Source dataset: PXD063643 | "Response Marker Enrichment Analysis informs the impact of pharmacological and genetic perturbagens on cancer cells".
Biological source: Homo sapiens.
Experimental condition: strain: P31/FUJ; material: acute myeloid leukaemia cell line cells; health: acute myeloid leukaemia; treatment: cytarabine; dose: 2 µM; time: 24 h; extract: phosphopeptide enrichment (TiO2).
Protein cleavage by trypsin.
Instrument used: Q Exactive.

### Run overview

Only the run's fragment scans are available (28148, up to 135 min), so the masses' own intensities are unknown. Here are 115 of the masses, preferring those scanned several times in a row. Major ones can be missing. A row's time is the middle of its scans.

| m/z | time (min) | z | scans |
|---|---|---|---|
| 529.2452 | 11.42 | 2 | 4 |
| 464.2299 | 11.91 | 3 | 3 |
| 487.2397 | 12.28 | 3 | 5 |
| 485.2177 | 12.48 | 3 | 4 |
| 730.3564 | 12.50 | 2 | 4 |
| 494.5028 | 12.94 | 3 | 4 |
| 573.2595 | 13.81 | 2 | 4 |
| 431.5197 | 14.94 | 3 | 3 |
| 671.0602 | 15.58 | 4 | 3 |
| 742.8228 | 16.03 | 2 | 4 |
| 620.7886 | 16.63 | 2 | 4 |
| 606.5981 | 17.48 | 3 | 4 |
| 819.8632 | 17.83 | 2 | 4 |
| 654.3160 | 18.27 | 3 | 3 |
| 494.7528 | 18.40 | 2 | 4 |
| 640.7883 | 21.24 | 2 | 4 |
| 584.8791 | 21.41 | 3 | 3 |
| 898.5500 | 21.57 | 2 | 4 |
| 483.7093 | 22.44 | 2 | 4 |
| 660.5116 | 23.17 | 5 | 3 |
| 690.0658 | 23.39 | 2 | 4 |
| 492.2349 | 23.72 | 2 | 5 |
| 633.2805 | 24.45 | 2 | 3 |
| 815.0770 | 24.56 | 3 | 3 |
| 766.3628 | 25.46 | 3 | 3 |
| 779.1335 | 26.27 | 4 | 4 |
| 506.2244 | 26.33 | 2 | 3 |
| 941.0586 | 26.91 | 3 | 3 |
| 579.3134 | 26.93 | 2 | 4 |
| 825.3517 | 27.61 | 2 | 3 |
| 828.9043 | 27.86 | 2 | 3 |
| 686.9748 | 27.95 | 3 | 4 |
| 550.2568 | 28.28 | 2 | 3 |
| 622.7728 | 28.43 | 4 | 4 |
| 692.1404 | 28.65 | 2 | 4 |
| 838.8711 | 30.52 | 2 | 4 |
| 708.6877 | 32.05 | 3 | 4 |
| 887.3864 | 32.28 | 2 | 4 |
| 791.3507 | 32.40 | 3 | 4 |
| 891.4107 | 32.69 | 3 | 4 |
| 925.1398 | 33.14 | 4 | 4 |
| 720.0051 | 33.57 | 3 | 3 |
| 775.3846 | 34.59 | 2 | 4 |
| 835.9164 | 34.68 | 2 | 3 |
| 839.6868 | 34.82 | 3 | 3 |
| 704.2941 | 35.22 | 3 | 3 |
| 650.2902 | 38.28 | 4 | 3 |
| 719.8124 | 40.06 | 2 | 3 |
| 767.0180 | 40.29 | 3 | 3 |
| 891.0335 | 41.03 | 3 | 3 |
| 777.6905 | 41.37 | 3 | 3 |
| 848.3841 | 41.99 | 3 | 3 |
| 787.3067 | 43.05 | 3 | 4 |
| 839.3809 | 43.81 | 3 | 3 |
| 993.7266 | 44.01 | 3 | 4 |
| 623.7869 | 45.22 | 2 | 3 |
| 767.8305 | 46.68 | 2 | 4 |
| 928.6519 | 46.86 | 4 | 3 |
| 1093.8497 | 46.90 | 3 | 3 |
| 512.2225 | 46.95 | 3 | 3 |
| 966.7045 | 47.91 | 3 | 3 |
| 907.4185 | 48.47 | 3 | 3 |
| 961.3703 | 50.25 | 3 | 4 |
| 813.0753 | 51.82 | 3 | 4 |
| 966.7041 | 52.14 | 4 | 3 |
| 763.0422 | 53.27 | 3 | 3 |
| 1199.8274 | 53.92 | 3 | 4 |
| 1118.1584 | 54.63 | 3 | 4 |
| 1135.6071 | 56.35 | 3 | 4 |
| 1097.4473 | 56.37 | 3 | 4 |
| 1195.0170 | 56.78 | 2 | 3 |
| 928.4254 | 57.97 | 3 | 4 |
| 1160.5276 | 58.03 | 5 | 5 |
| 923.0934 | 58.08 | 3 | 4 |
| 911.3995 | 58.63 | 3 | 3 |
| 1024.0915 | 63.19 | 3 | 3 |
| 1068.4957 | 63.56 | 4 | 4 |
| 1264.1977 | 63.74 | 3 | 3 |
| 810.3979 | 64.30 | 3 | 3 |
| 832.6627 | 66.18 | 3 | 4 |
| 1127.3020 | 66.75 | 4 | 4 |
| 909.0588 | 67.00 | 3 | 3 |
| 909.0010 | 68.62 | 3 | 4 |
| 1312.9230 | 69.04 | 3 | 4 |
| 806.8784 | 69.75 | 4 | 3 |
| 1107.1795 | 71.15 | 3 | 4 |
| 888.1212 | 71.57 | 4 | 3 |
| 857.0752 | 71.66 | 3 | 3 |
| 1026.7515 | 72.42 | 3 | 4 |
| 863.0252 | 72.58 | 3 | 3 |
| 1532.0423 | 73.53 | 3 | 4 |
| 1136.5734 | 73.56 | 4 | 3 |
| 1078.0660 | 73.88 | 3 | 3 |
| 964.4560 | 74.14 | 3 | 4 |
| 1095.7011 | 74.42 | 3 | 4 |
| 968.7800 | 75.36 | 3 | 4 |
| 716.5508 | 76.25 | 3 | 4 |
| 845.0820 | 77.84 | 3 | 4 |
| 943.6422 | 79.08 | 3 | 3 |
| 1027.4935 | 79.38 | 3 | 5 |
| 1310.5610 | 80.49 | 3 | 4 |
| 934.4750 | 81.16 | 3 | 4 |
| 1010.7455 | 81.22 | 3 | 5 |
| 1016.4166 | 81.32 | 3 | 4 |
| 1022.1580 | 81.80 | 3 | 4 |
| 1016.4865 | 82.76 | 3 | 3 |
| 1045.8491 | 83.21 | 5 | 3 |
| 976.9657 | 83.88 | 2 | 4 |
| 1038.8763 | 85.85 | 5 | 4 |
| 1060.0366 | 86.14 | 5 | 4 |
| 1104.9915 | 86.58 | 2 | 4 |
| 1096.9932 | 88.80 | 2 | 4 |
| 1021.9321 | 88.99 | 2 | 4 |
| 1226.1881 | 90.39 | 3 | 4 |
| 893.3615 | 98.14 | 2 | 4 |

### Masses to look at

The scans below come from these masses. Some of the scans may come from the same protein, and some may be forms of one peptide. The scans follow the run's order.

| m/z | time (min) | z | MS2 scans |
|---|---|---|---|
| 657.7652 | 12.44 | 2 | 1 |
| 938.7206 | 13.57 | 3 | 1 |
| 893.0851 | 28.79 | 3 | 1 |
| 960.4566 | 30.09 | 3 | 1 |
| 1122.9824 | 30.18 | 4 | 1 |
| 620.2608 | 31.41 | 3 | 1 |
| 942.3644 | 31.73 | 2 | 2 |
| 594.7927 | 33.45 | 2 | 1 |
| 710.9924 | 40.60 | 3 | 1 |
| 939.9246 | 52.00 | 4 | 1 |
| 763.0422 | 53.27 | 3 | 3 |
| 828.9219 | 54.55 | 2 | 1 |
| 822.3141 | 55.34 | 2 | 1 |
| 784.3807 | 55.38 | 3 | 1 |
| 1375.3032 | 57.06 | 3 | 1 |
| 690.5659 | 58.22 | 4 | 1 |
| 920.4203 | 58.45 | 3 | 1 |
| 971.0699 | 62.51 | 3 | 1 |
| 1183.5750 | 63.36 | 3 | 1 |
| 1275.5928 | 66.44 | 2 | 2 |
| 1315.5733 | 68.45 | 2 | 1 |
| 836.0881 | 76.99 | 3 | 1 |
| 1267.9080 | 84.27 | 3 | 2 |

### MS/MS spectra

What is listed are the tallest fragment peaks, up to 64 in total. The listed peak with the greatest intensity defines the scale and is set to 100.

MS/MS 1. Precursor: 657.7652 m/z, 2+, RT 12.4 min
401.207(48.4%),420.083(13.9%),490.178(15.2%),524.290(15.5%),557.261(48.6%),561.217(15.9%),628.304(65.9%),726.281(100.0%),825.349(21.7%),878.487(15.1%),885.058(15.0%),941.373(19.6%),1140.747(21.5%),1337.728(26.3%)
Proposed peptide: ASSEDVASS(ph)PER
ID confidence: 85%
Competing matches: ASSEDVAS(ph)SPER (5%)
From: Leucine-rich melanocyte differentiation-associated protein (LRMDA, Q9H2I8)
Fragment assignments under the best match:
mz,ion
401.207,y3
490.178,b5
557.261,y5-H3PO4
628.304,y6-H3PO4
726.281,y6
825.349,y7

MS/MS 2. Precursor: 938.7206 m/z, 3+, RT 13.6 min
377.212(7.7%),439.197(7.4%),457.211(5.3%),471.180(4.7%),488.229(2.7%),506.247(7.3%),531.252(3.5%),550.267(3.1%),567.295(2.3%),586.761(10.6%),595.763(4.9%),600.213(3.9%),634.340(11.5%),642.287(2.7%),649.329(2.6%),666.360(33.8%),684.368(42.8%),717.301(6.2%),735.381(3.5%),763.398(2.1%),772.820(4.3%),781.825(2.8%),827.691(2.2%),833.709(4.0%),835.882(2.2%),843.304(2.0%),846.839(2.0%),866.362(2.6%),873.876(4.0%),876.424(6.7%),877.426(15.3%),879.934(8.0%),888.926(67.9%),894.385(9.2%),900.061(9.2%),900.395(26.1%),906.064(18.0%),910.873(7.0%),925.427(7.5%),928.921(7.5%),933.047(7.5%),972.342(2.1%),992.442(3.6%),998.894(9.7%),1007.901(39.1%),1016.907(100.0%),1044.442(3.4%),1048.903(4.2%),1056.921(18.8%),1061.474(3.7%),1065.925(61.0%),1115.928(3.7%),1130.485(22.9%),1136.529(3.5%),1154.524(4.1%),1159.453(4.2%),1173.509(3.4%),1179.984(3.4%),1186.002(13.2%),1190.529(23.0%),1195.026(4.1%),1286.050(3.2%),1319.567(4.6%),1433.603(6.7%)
Proposed peptide: EAQQKVPDEEENEES(ph)DNEKETEK
ID confidence: 99%
Competing matches: -
From: DNA topoisomerase 2-alpha (TOP2A, P11388)
Fragment assignments:
mz,ion
439.197,b4-H2O
457.211,b4
488.229,y4-H2O
506.247,y4
567.295,b5-H2O
595.763,y10-H3PO4^2
600.213,int(PDEEE)
634.340,y5
642.287,b11^2
666.360,b6-H2O
684.368,b6
717.301,y12-H3PO4^2
763.398,y6
781.825,y13-H3PO4^2
877.426,y7
906.064,precursor-H3PO4^3
910.873,y15-H3PO4^2
933.047,precursor-NH3^3
992.442,y8
1016.907,y17-H3PO4^2
1061.474,y9-H3PO4
1130.485,y19-H3PO4^2
1136.529,b10-H2O
1154.524,b10
1159.453,y9
1190.529,y10-H3PO4
1319.567,y11-H3PO4
1433.603,y12-H3PO4

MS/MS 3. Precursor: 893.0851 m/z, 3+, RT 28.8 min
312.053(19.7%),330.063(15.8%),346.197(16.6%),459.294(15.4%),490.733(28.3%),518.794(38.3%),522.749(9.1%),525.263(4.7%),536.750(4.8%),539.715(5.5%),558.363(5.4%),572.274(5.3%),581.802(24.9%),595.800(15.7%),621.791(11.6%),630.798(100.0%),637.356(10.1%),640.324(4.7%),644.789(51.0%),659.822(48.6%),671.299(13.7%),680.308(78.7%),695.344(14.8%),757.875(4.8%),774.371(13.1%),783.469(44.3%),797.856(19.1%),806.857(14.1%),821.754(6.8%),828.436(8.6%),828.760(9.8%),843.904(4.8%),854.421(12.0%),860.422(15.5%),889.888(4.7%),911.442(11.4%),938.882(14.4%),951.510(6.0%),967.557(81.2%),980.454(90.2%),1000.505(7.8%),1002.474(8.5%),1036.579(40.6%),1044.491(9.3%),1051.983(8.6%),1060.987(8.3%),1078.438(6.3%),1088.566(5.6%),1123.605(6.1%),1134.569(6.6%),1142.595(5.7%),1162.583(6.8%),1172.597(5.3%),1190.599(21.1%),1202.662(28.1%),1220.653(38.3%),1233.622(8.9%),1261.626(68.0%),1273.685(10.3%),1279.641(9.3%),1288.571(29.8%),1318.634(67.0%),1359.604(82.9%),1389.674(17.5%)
Proposed peptide: TDSQSVRHS(ph)PIAPSS(ph)PSPQVLAQK
ID confidence: 80%
Competing matches: -
From: Inner centromere protein (INCENP, Q9NQS7), if the peptide is right
Fragment assignments:
mz,ion
459.294,y4
490.733,b9-H3PO4^2
518.794,y10-H3PO4^2
539.715,b9^2
558.363,y5
595.800,b11-H3PO4^2
644.789,b11^2
659.822,y12^2
671.299,b12-H2O^2
680.308,b12^2
695.344,y13^2
774.371,b7
783.469,y7
806.857,b15-H3PO4^2
860.422,precursor-H3PO4^3
911.442,b8
938.882,b17-H2O^2
967.557,y9
980.454,b9-H3PO4
1036.579,y10-H3PO4
1060.987,b20-H3PO4^2
1078.438,b9
1123.605,y11-H3PO4
1134.569,y10
1190.599,b11-H3PO4
1220.653,y12-H3PO4
1261.626,b12-H3PO4
1288.571,b11
1318.634,y12
1359.604,b12
1389.674,y13

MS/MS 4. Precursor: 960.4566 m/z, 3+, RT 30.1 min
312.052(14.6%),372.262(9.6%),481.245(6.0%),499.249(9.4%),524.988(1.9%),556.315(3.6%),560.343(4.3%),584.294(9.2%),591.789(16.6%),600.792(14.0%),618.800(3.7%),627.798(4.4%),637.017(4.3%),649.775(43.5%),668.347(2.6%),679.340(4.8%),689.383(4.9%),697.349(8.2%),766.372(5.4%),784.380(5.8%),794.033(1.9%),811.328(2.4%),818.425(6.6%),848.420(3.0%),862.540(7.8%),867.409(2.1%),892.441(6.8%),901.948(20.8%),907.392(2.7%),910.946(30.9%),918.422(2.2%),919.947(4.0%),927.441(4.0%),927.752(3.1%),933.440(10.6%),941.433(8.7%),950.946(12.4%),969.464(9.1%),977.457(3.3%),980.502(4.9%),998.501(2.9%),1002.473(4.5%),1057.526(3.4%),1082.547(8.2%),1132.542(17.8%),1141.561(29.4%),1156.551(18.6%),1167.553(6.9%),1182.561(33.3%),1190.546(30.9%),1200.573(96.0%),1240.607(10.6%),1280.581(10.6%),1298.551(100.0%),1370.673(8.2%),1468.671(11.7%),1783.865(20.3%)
Proposed peptide: TLSPTPASATAPTSQGIPTS(ph)DEESTPKK
ID confidence: 75%
Competing matches: TLSPTPASATAPTSQGIPT(ph)SDEESTPKK (15%)
From: Inner centromere protein (INCENP, Q9NQS7)
Fragment assignments under the best match:
mz,ion
372.262,y3
499.249,int(PASATA)
560.343,y5
600.792,y11-H3PO4^2
649.775,y11^2
689.383,y6
818.425,y7
892.441,y17-H3PO4^2
933.440,y8
941.433,y17^2
980.502,b11-H2O
998.501,b11
1002.473,y9-H3PO4
1057.526,y21-H3PO4^2
1141.561,y23-H3PO4^2
1190.546,y23^2
1200.573,y11-H3PO4
1240.607,y25-H3PO4^2
1280.581,y25-H2O^2
1298.551,y11
1370.673,y13-H3PO4
1468.671,y13
1783.865,y17-H3PO4

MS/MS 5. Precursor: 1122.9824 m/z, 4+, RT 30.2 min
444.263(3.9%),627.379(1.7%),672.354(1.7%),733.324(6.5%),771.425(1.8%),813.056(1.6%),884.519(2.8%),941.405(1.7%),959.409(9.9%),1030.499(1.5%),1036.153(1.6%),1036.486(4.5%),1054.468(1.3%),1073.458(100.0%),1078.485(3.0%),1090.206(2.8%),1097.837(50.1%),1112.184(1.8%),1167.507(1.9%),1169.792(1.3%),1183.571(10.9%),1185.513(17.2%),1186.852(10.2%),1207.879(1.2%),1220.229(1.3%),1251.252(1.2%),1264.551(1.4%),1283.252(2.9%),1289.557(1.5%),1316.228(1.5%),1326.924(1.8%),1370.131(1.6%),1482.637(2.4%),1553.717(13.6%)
Proposed peptide: unassigned

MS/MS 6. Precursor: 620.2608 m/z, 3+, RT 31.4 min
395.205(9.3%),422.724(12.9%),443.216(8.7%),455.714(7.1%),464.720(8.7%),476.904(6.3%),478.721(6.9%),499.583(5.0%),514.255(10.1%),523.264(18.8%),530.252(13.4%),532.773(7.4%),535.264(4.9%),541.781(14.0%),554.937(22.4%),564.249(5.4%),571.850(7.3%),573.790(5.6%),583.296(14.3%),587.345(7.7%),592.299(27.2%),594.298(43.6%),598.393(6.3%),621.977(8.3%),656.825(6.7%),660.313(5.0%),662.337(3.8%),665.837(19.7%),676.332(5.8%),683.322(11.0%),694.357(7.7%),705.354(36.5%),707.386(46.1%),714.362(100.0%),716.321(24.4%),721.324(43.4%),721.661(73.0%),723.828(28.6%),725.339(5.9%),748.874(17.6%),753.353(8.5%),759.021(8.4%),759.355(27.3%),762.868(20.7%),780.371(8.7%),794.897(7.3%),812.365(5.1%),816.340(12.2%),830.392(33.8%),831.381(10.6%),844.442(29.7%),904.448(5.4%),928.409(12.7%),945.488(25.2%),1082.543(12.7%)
Proposed peptide: S(ph)PS(ph)PFTHTHLAQGYR
ID confidence: 98%
Competing matches: -
From: Breast cancer type 1 susceptibility protein (BRCA1, P38398)
Fragment assignments:
mz,ion
395.205,y3
422.724,y7^2
523.264,y4
532.773,y9-H2O^2
541.781,y9^2
583.296,y10-H2O^2
592.299,y10^2
594.298,y5
656.825,y11-H2O^2
665.837,y11^2
705.354,y12-H2O^2
707.386,y6
714.362,y12^2
748.874,y13-H3PO4^2
844.442,y7
945.488,y8
1082.543,y9

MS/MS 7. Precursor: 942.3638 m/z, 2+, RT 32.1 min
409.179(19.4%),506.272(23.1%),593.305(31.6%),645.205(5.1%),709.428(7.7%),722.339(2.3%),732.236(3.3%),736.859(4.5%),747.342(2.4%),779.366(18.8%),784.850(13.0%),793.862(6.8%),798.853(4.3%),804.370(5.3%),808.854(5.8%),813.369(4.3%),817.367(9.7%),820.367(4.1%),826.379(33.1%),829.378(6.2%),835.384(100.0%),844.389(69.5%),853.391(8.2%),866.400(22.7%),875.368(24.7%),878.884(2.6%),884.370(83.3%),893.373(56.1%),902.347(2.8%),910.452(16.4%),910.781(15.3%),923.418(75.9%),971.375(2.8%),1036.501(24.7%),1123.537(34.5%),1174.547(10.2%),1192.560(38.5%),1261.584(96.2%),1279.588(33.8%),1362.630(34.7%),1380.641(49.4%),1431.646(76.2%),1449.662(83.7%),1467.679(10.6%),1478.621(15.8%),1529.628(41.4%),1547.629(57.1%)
Proposed peptide: T(ph)HSTSS(ph)SLGSGESPFSR
ID confidence: 70%
Competing matches: THS(ph)TSS(ph)SLGSGESPFSR (15%); T(ph)HSTSSS(ph)LGSGESPFSR (5%)
From: Protein NDRG3 (NDRG3, Q9UGV2)
Fragment assignments under the best match:
mz,ion
409.179,b4-H3PO4
506.272,y4
593.305,y5
722.339,y6
779.366,y7
866.400,y8
893.373,precursor-H3PO4^2
923.418,y9
1036.501,y10
1123.537,y11
1192.560,y12-H3PO4
1279.588,y13-H3PO4
1380.641,y14-H3PO4
1467.679,y15-H3PO4
1478.621,y14
1547.629,y15-H2O

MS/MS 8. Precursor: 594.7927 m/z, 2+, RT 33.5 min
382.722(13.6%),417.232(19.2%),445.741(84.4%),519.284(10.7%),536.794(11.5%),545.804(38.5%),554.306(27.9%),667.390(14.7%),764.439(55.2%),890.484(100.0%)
Proposed peptide: SLGS(ph)PLLHER
ID confidence: 90%
Competing matches: -
From: TRAF family member-associated NF-kappa-B activator (TANK, Q92844)
Fragment assignments:
mz,ion
382.722,y6^2
417.232,y7-H3PO4^2
445.741,y8-H3PO4^2
545.804,precursor-H3PO4^2
554.306,y4
667.390,y5
764.439,y6
890.484,y8-H3PO4

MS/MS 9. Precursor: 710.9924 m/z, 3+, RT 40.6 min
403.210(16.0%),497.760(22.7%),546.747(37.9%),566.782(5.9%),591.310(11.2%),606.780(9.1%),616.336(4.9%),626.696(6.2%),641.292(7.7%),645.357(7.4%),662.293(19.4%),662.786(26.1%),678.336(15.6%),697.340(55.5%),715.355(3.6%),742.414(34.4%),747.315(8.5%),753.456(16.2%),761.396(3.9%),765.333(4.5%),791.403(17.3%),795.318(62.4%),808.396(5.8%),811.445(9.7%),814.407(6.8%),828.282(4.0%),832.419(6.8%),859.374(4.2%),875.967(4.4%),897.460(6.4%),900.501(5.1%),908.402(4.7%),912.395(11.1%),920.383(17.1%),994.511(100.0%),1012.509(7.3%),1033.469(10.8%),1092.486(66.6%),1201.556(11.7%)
Proposed peptide: RVSATTS(ph)FPALEEADAEEK
ID confidence: 45%
Competing matches: RVS(ph)ATTSFPALEEADAEEK (20%); RVSAT(ph)TSFPALEEADAEEK (15%); RVSATT(ph)SFPALEEADAEEK (10%)
From: Ras-related protein Rab-44 (RAB44, Q7Z6P3)
Fragment assignments under the best match:
mz,ion
616.336,b6
662.293,y6
678.336,precursor-H3PO4^3
765.333,b7-H2O
832.419,b8-H3PO4
859.374,y15^2
912.395,b8-H2O
920.383,y8
1033.469,y9
1201.556,y11

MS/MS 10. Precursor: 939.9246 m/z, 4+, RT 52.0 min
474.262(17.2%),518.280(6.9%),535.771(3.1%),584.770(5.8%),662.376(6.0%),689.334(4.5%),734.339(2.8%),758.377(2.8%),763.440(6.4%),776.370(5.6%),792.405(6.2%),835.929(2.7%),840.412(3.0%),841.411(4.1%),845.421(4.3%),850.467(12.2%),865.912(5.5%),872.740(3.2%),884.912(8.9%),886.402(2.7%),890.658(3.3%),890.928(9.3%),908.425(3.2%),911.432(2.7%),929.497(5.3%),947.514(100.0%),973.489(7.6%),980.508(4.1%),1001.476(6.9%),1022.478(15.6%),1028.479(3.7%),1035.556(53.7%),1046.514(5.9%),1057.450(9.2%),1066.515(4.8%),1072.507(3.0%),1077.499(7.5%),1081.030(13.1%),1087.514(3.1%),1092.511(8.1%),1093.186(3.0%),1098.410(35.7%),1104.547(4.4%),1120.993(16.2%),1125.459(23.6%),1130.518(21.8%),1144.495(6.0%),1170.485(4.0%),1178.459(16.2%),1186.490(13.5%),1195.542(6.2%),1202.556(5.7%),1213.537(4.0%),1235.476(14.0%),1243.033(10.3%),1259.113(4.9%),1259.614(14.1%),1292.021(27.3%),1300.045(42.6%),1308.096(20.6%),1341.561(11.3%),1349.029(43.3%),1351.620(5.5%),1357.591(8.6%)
Proposed peptide: NLLEENFEEHSMS(ph)PEREMGNENIPSTVSTISR
ID confidence: 70%
Competing matches: NLLEENFEEHS(ph)MSPEREMGNENIPSTVSTISR (15%)
From: Breast cancer type 1 susceptibility protein (BRCA1, P38398)
Fragment assignments under the best match:
mz,ion
474.262,y9^2
662.376,y6
763.440,y7
850.467,y8
929.497,y9-H2O
947.514,y9
1001.476,y18-H2O^2
1170.485,b19^2
1202.556,y22-H3PO4^2
1243.033,b21-H3PO4^2
1292.021,b21^2
1300.045,b22-H3PO4^2
1349.029,b22^2

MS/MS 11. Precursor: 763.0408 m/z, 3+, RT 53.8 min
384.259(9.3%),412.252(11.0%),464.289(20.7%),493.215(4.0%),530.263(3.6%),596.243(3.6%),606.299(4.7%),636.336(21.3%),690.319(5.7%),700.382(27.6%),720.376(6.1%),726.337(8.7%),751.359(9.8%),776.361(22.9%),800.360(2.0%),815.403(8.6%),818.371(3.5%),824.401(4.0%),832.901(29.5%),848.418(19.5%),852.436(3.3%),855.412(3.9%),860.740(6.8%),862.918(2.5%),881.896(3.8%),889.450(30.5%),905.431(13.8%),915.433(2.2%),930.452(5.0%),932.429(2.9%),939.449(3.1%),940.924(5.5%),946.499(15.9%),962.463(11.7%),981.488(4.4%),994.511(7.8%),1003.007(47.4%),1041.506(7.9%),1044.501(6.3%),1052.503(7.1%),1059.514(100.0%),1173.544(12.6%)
Proposed peptide: unassigned

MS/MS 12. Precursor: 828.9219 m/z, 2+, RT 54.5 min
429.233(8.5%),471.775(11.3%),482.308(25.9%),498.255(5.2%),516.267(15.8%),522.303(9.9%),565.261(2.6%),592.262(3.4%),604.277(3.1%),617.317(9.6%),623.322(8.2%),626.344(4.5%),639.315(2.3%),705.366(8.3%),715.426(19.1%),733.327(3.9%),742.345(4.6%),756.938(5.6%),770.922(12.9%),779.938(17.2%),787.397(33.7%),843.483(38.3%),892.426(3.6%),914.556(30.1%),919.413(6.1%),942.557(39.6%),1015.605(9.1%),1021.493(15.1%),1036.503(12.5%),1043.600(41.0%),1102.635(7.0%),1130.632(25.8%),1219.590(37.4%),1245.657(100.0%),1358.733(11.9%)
Proposed peptide: RPPGPPLQVTSDLS(ph)L
ID confidence: 99%
Competing matches: -
From: Isoform 2 of Formin-like protein 1 (FMNL1, O95466-2)
Fragment assignments:
mz,ion
429.233,y4-H3PO4
471.775,b9^2
516.267,y5-H3PO4
522.303,b10^2
617.317,y6-H3PO4
715.426,b7
779.938,precursor-H3PO4^2
843.483,b8
914.556,a9
942.557,b9
1015.605,a10
1043.600,b10
1102.635,a11
1130.632,b11
1245.657,b12
1358.733,b13

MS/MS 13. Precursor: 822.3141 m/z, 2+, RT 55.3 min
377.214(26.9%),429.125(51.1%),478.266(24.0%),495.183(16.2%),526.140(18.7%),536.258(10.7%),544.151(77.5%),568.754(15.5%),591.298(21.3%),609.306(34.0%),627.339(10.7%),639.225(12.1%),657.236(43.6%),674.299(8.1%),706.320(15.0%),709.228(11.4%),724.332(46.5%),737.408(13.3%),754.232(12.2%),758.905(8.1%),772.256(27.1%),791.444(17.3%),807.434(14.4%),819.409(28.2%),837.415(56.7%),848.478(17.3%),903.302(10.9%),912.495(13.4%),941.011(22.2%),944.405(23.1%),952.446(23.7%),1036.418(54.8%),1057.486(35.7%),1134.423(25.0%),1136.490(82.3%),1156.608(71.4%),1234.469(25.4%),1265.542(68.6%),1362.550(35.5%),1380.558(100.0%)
Proposed peptide: TKFTMDLDS(ph)DEDF
ID confidence: 99%
Competing matches: -
From: DNA topoisomerase 2-alpha (TOP2A, P11388)
Fragment assignments:
mz,ion
377.214,b3
478.266,b4
568.754,b10-H3PO4^2
591.298,b5-H2O
609.306,b5
706.320,b6-H2O
709.228,y6-H3PO4
724.332,b6
819.409,b7-H2O
837.415,b7
952.446,b8
1136.490,b10-H3PO4
1234.469,b10
1265.542,b11-H3PO4
1380.558,b12-H3PO4

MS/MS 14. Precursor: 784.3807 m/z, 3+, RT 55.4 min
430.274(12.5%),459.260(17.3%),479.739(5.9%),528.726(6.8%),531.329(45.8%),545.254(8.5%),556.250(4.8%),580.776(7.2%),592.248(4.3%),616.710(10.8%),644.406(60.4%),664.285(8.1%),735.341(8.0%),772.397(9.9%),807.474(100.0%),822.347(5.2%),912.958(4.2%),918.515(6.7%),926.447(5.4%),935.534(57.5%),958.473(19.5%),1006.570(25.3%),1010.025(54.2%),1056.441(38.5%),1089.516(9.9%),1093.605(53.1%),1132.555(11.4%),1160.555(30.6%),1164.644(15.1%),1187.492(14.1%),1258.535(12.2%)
Proposed peptide: YAGALRAS(ph)GEMASAQYITAALR
ID confidence: 99%
Competing matches: -
From: Ubiquitin carboxyl-terminal hydrolase 14 (USP14, P54578)
Fragment assignments:
mz,ion
430.274,y4
459.260,y8-H2O^2
479.739,b10-H3PO4^2
528.726,b10^2
531.329,y5
545.254,b11-H3PO4^2
580.776,b12-H3PO4^2
644.406,y6
664.285,b13-H2O^2
772.397,b8-H3PO4
807.474,y7
918.515,y8-NH3
935.534,y8
958.473,b10-H3PO4
1006.570,y9
1010.025,y20-H3PO4^2
1056.441,b10
1089.516,b11-H3PO4
1093.605,y10
1160.555,b12-H3PO4
1164.644,y11
1187.492,b11
1258.535,b12

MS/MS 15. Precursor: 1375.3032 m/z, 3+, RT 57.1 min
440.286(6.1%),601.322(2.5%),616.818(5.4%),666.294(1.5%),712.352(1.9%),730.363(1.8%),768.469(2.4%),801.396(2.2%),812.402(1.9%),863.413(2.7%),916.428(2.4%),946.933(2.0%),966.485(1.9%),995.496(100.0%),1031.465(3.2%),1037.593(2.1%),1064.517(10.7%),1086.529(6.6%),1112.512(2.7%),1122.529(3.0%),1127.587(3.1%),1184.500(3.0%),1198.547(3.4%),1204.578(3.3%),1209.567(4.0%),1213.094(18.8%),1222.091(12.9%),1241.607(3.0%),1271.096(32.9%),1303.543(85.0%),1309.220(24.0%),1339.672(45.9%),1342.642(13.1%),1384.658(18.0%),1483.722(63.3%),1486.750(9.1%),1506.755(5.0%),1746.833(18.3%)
Proposed peptide: SVVSDLEADDVKGS(ph)VPLSSS(ph)PPATHFPDETEITNPVPK with an M+2 precursor
ID confidence: 60%
Competing matches: SVVSDLEADDVKGS(ph)VPLS(ph)SSPPATHFPDETEITNPVPK with an M+2 precursor (10%); SVVSDLEADDVKGS(ph)VPLSS(ph)SPPATHFPDETEITNPVPK with an M+2 precursor (10%)
From: DNA topoisomerase 2-alpha (TOP2A, P11388)
Fragment assignments under the best match:
mz,ion
440.286,y4
601.322,b6
712.352,b7-H2O
730.363,b7
768.469,y7
801.396,b8
812.402,y14^2
916.428,b9
995.496,y18^2
1031.465,b10
1112.512,b11-H2O
1122.529,y20^2
1127.587,y10
1222.091,y23-H3PO4^2
1241.607,b12-NH3
1271.096,y23^2
1339.672,y12
1384.658,b14-H3PO4
1483.722,b15-H3PO4
1486.750,y13

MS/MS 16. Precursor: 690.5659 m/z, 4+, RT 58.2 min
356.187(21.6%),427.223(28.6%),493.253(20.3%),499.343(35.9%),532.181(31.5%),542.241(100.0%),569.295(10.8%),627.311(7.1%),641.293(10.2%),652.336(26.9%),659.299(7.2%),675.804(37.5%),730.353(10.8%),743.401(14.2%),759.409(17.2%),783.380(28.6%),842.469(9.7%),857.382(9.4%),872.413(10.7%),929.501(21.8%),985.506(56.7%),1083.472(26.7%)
Proposed peptide: AAAAAAAATMALAAPSS(ph)PTPES(ph)PTMLTK
ID confidence: 40%
Competing matches: AAAAAAAATMALAAPSS(ph)PTPESPTMLT(ph)K (15%); AAAAAAAATMALAAPSS(ph)PTPESPT(ph)MLTK (10%)
From: Inner centromere protein (INCENP, Q9NQS7), if the peptide is right
Fragment assignments under the best match:
mz,ion
356.187,b5
427.223,b6
493.253,y9-H3PO4^2
542.241,y9^2
569.295,b8
641.293,y11^2
652.336,b9-H2O
675.804,y12-H3PO4^2
759.409,y7-H3PO4
783.380,b10-H2O
857.382,y7
872.413,b11
985.506,b12
1083.472,y9

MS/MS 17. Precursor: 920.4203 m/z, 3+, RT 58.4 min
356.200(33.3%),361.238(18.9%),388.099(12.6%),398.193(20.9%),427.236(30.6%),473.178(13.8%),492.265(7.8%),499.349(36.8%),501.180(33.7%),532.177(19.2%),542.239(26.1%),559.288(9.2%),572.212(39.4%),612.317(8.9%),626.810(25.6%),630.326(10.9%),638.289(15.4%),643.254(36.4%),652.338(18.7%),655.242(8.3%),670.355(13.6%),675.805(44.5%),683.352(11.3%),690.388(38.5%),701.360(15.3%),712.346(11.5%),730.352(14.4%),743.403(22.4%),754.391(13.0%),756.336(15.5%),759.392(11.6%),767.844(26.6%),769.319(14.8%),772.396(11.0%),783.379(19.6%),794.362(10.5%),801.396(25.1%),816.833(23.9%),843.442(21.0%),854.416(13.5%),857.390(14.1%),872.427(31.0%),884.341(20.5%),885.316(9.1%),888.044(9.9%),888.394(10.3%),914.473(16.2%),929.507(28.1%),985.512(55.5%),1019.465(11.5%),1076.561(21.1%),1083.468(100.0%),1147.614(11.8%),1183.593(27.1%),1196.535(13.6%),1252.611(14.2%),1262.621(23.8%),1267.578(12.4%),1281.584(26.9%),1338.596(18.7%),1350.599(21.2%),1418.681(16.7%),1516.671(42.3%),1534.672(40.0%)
Proposed peptide: AAAAAAAATMALAAPSS(ph)PTPES(ph)PTMLTK
ID confidence: 85%
Competing matches: AAAAAAAATMALAAPS(ph)SPTPES(ph)PTMLTK (5%)
From: Inner centromere protein (INCENP, Q9NQS7)
Fragment assignments under the best match:
mz,ion
361.238,y3
427.236,b6
542.239,y9^2
652.338,b9-H2O
670.355,b9
675.805,y12-H3PO4^2
690.388,y6
759.392,y7-H3PO4
767.844,y14-H3PO4^2
783.379,b10-H2O
801.396,b10
816.833,y14^2
854.416,b11-H2O
857.390,y7
872.427,b11
985.512,b12
1083.468,y9
1183.593,y11-H3PO4
1281.584,y11
1350.599,y12-H3PO4
1534.672,y14-H3PO4

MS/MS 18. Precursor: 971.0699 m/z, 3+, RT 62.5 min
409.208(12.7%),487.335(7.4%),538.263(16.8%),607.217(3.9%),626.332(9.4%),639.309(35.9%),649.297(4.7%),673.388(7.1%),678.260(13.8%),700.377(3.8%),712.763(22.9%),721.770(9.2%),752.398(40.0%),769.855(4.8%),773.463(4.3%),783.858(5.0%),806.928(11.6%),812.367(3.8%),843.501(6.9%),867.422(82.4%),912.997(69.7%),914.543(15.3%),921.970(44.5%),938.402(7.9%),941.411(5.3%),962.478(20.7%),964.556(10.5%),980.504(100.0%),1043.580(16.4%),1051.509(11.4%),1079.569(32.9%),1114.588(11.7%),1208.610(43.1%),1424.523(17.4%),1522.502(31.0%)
Proposed peptide: NPPPQDYES(ph)DDDSYEVLDLTEYAR
ID confidence: 50%
Competing matches: NPPPQDYESDDDS(ph)YEVLDLTEYAR (15%); NPPPQDYESDDDSY(ph)EVLDLTEYAR (10%); NPPPQDY(ph)ESDDDSYEVLDLTEYAR (10%)
From: FUN14 domain-containing protein 1 (FUNDC1, Q8IVP5)
Fragment assignments under the best match:
mz,ion
538.263,y4
639.309,y5
649.297,b6
752.398,y6
812.367,b7
867.422,y7
938.402,precursor-H3PO4^3
941.411,b8
962.478,y8-H2O
980.504,y8
1079.569,y9
1208.610,y10
1522.502,b13-H2O

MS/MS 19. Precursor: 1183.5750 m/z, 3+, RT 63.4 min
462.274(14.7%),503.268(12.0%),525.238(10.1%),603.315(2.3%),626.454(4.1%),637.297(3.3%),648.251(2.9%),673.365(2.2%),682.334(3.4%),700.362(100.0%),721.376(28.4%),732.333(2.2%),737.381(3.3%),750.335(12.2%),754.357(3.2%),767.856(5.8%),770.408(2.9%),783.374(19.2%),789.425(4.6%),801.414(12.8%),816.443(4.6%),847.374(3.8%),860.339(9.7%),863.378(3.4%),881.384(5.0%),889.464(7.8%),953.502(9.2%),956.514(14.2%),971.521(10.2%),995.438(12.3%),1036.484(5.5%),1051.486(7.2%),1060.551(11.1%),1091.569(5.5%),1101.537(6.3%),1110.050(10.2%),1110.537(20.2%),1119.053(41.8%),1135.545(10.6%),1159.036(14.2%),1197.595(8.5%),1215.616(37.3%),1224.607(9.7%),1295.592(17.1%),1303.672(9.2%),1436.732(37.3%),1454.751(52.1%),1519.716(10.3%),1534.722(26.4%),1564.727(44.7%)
Proposed peptide: GAMPPAPVPAGTPAPPGPATM(ox)MPDGTLGLT(ph)PPTTER with an M+1 precursor
ID confidence: 30%
Competing matches: GAMPPAPVPAGTPAPPGPATMM(ox)PDGT(ph)LGLTPPTTER with an M+1 precursor (15%); GAMPPAPVPAGTPAPPGPATM(ox)MPDGT(ph)LGLTPPTTER with an M+1 precursor (15%)
From: Non-POU domain-containing octamer-binding protein (NONO, Q15233), if the peptide is right
Fragment assignments under the best match:
mz,ion
462.274,int(PPAPV)
603.315,y5
700.362,y6
721.376,b8
767.856,y14^2
863.378,y7-H2O
881.384,y7
889.464,b10
953.502,y9-H3PO4
1051.486,y9
1197.595,b14-H2O
1215.616,b14
1436.732,y14-H3PO4
1534.722,y14

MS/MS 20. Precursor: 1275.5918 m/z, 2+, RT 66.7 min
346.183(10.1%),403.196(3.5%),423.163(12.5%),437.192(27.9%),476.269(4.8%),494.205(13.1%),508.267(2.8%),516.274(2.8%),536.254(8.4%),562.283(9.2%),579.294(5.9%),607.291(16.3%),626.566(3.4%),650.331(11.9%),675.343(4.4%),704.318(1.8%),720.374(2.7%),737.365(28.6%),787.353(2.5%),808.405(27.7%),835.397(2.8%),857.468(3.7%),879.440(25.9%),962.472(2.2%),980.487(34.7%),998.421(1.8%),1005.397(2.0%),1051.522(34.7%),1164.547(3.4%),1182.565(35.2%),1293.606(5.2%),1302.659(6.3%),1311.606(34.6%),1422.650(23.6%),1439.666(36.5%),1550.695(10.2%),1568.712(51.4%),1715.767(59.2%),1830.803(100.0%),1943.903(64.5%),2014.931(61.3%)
Proposed peptide: LC(cam)YVALDFEQEMATAASSSSLEK
ID confidence: 99%
Competing matches: -
From: Actin, cytoplasmic 2 (ACTG1, P63261) (or a close relative)
Fragment assignments:
mz,ion
437.192,b3
476.269,y4
494.205,int(C(cam)YVA)
536.254,b4
579.294,a5
607.291,b5
650.331,y6
720.374,b6
737.365,y7
808.405,y8
835.397,b7
879.440,y9
962.472,y10-H2O
980.487,y10
1051.522,y11
1164.547,y12-H2O
1182.565,y12
1293.606,y13-H2O
1311.606,y13
1422.650,y14-NH3
1439.666,y14
1550.695,y15-H2O
1568.712,y15
1715.767,y16
1830.803,y17
1943.903,y18
2014.931,y19

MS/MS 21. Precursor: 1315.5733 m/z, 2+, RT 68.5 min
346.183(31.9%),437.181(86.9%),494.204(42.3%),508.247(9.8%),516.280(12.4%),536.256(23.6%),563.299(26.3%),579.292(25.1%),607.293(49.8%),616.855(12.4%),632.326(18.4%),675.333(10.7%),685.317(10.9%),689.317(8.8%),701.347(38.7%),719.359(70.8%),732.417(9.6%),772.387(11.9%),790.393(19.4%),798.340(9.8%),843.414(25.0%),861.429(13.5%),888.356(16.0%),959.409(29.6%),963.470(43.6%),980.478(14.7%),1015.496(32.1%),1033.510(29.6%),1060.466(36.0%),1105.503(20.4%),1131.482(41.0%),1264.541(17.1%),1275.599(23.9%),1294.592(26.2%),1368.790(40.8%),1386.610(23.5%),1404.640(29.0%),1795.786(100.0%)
Compared with scan 20, this peptide measures about 79.96 Da heavier. Shared peaks include that scan's b3, b4 and b5. Moved by the same mass: scan 20's y8 to 888.356, y9 to 959.409, y10 to 1060.466, y11 to 1131.482.
Proposed peptide: LC(cam)YVALDFEQEMATAASS(ph)SSLEK
ID confidence: 70%
Competing matches: LC(cam)YVALDFEQEMATAASSSS(ph)LEK (10%); LC(cam)YVALDFEQEMATAASSS(ph)SLEK (5%)
From: Actin, cytoplasmic 2 (ACTG1, P63261) (or a close relative)
Fragment assignments under the best match:
mz,ion
437.181,b3
494.204,int(C(cam)YVA)
536.256,b4
563.299,y5
579.292,a5
607.293,b5
632.326,y6-H3PO4
719.359,y7-H3PO4
790.393,y8-H3PO4
861.429,y9-H3PO4
888.356,y8
959.409,y9
1033.510,y11-H3PO4
1060.466,y10
1131.482,y11
1795.786,b16-H2O

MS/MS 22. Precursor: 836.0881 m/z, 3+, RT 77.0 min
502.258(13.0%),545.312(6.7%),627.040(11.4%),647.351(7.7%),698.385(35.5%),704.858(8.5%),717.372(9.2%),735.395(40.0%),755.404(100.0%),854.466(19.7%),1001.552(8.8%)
Proposed peptide: ALT(ph)LGPAEPFQGLEFVGPVPTER with an M+1 precursor
ID confidence: 90%
Competing matches: -
From: Ras-related protein Rab-44 (RAB44, Q7Z6P3)
Fragment assignments:
mz,ion
502.258,y4
698.385,y6
735.395,b8-H3PO4
755.404,y7
854.466,y8
1001.552,y9

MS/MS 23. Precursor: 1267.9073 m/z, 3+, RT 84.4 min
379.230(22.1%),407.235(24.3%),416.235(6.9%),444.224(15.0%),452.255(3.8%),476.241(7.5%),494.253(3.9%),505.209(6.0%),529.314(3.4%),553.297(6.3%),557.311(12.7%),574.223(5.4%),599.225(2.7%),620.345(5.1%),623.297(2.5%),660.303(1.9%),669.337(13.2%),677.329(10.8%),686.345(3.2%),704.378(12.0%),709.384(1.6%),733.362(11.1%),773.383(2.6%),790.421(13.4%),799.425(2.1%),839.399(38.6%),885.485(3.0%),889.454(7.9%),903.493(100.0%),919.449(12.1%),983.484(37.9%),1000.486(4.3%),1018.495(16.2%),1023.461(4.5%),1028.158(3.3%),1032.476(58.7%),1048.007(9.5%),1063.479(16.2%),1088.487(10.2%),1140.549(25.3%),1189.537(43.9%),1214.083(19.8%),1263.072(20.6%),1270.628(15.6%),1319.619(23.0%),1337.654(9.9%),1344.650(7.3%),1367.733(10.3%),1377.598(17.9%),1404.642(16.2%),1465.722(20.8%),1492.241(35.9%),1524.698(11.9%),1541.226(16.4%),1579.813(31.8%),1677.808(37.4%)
Proposed peptide: (pyro)-QIS(ph)ISEPQAFLFGQEPSSDPDGAPRT(ph)PPGVTFSAK
ID confidence: 85%
Competing matches: -
From: Ras-related protein Rab-44 (RAB44, Q7Z6P3)
Fragment assignments:
mz,ion
407.235,b4-H3PO4
444.224,int(PQAF)
452.255,y4
494.253,b5-H3PO4
505.209,b4
553.297,y5
557.311,int(PQAFL)
574.223,b5-H2O
620.345,y12-H3PO4^2
623.297,b6-H3PO4
669.337,y12^2
704.378,int(PQAFLF)
709.384,y7
733.362,y14^2
790.421,y16-H3PO4^2
839.399,y16^2
885.485,y9-H2O
903.493,y9
919.449,b9-H3PO4
983.484,y20-H3PO4^2
1023.461,y20-H2O^2
1032.476,y20^2
1048.007,y21-H3PO4^2
1088.487,y21-NH3^2
1140.549,y23-H3PO4^2
1189.537,y23^2
1214.083,y24-H3PO4^2
1263.072,y24^2
1270.628,y25-H3PO4^2
1319.619,y25^2
1337.654,y12
1367.733,y14-H3PO4
1465.722,y14
1492.241,y29-H3PO4^2
1541.226,y29^2
1579.813,y16-H3PO4
1677.808,y16

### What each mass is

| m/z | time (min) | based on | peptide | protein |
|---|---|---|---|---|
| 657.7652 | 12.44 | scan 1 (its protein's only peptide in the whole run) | ASSEDVASS(ph)PER (site uncertain) | LRMDA (rests on one peptide) |
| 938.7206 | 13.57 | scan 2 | EAQQKVPDEEENEES(ph)DNEKETEK | TOP2A |
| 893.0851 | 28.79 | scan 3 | TDSQSVRHS(ph)PIAPSS(ph)PSPQVLAQK (uncertain) | INCENP, if the peptide is right |
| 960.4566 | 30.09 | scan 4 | TLSPTPASATAPTSQGIPTS(ph)DEESTPKK (site uncertain) | INCENP |
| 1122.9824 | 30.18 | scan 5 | unassigned | - |
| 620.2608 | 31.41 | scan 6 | S(ph)PS(ph)PFTHTHLAQGYR | BRCA1 |
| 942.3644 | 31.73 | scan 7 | T(ph)HSTSS(ph)SLGSGESPFSR (site uncertain) | NDRG3 |
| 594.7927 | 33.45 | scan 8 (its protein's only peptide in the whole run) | SLGS(ph)PLLHER | TANK (rests on one peptide) |
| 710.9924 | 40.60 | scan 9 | RVSATTS(ph)FPALEEADAEEK (site uncertain) | RAB44 |
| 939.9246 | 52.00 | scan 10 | NLLEENFEEHSMS(ph)PEREMGNENIPSTVSTISR (site uncertain) | BRCA1 |
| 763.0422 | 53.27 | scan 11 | unassigned | - |
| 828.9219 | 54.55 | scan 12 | RPPGPPLQVTSDLS(ph)L | FMNL1 |
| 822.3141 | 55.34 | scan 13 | TKFTMDLDS(ph)DEDF | TOP2A |
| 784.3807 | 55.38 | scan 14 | YAGALRAS(ph)GEMASAQYITAALR | USP14 |
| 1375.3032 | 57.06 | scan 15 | SVVSDLEADDVKGS(ph)VPLSSS(ph)PPATHFPDETEITNPVPK with an M+2 precursor (site uncertain) | TOP2A |
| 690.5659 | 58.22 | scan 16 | AAAAAAAATMALAAPSS(ph)PTPES(ph)PTMLTK (only a guess) | INCENP, if the peptide is right |
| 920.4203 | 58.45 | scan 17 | AAAAAAAATMALAAPSS(ph)PTPES(ph)PTMLTK (site uncertain) | INCENP |
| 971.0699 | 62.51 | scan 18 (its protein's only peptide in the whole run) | NPPPQDYES(ph)DDDSYEVLDLTEYAR (site uncertain) | FUNDC1 (rests on one peptide) |
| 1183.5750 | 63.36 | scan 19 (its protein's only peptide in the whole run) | GAMPPAPVPAGTPAPPGPATM(ox)MPDGTLGLT(ph)PPTTER with an M+1 precursor (only a guess) | NONO, if the peptide is right (rests on one peptide) |
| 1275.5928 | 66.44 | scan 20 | LC(cam)YVALDFEQEMATAASSSSLEK | ACTG1 (or a close relative) |
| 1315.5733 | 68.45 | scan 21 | LC(cam)YVALDFEQEMATAASS(ph)SSLEK (site uncertain) | ACTG1 (or a close relative) |
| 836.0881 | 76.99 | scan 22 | ALT(ph)LGPAEPFQGLEFVGPVPTER with an M+1 precursor | RAB44 |
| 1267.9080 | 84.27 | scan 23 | (pyro)-QIS(ph)ISEPQAFLFGQEPSSDPDGAPRT(ph)PPGVTFSAK | RAB44 |

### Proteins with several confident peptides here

- Scans 2, 13 and 15: 3 peptides of DNA topoisomerase 2-alpha (TOP2A, P11388). These scans cover residues 1092-1114, 1324-1336 and 1374-1411 of its 1531 residues.
- Scans 4 and 17: 2 peptides of Inner centromere protein (INCENP, Q9NQS7). These scans cover residues 127-154 and 195-222 of its 918 residues. Scans 3 and 16 may belong here too.
- Scans 6 and 10: 2 peptides of Breast cancer type 1 susceptibility protein (BRCA1, P38398). These scans cover residues 997-1028 and 1189-1203 of its 1863 residues.
- Scans 9, 22 and 23: 3 peptides of Ras-related protein Rab-44 (RAB44, Q7Z6P3). These scans cover residues 129-147, 409-443 and 609-631 of its 1021 residues.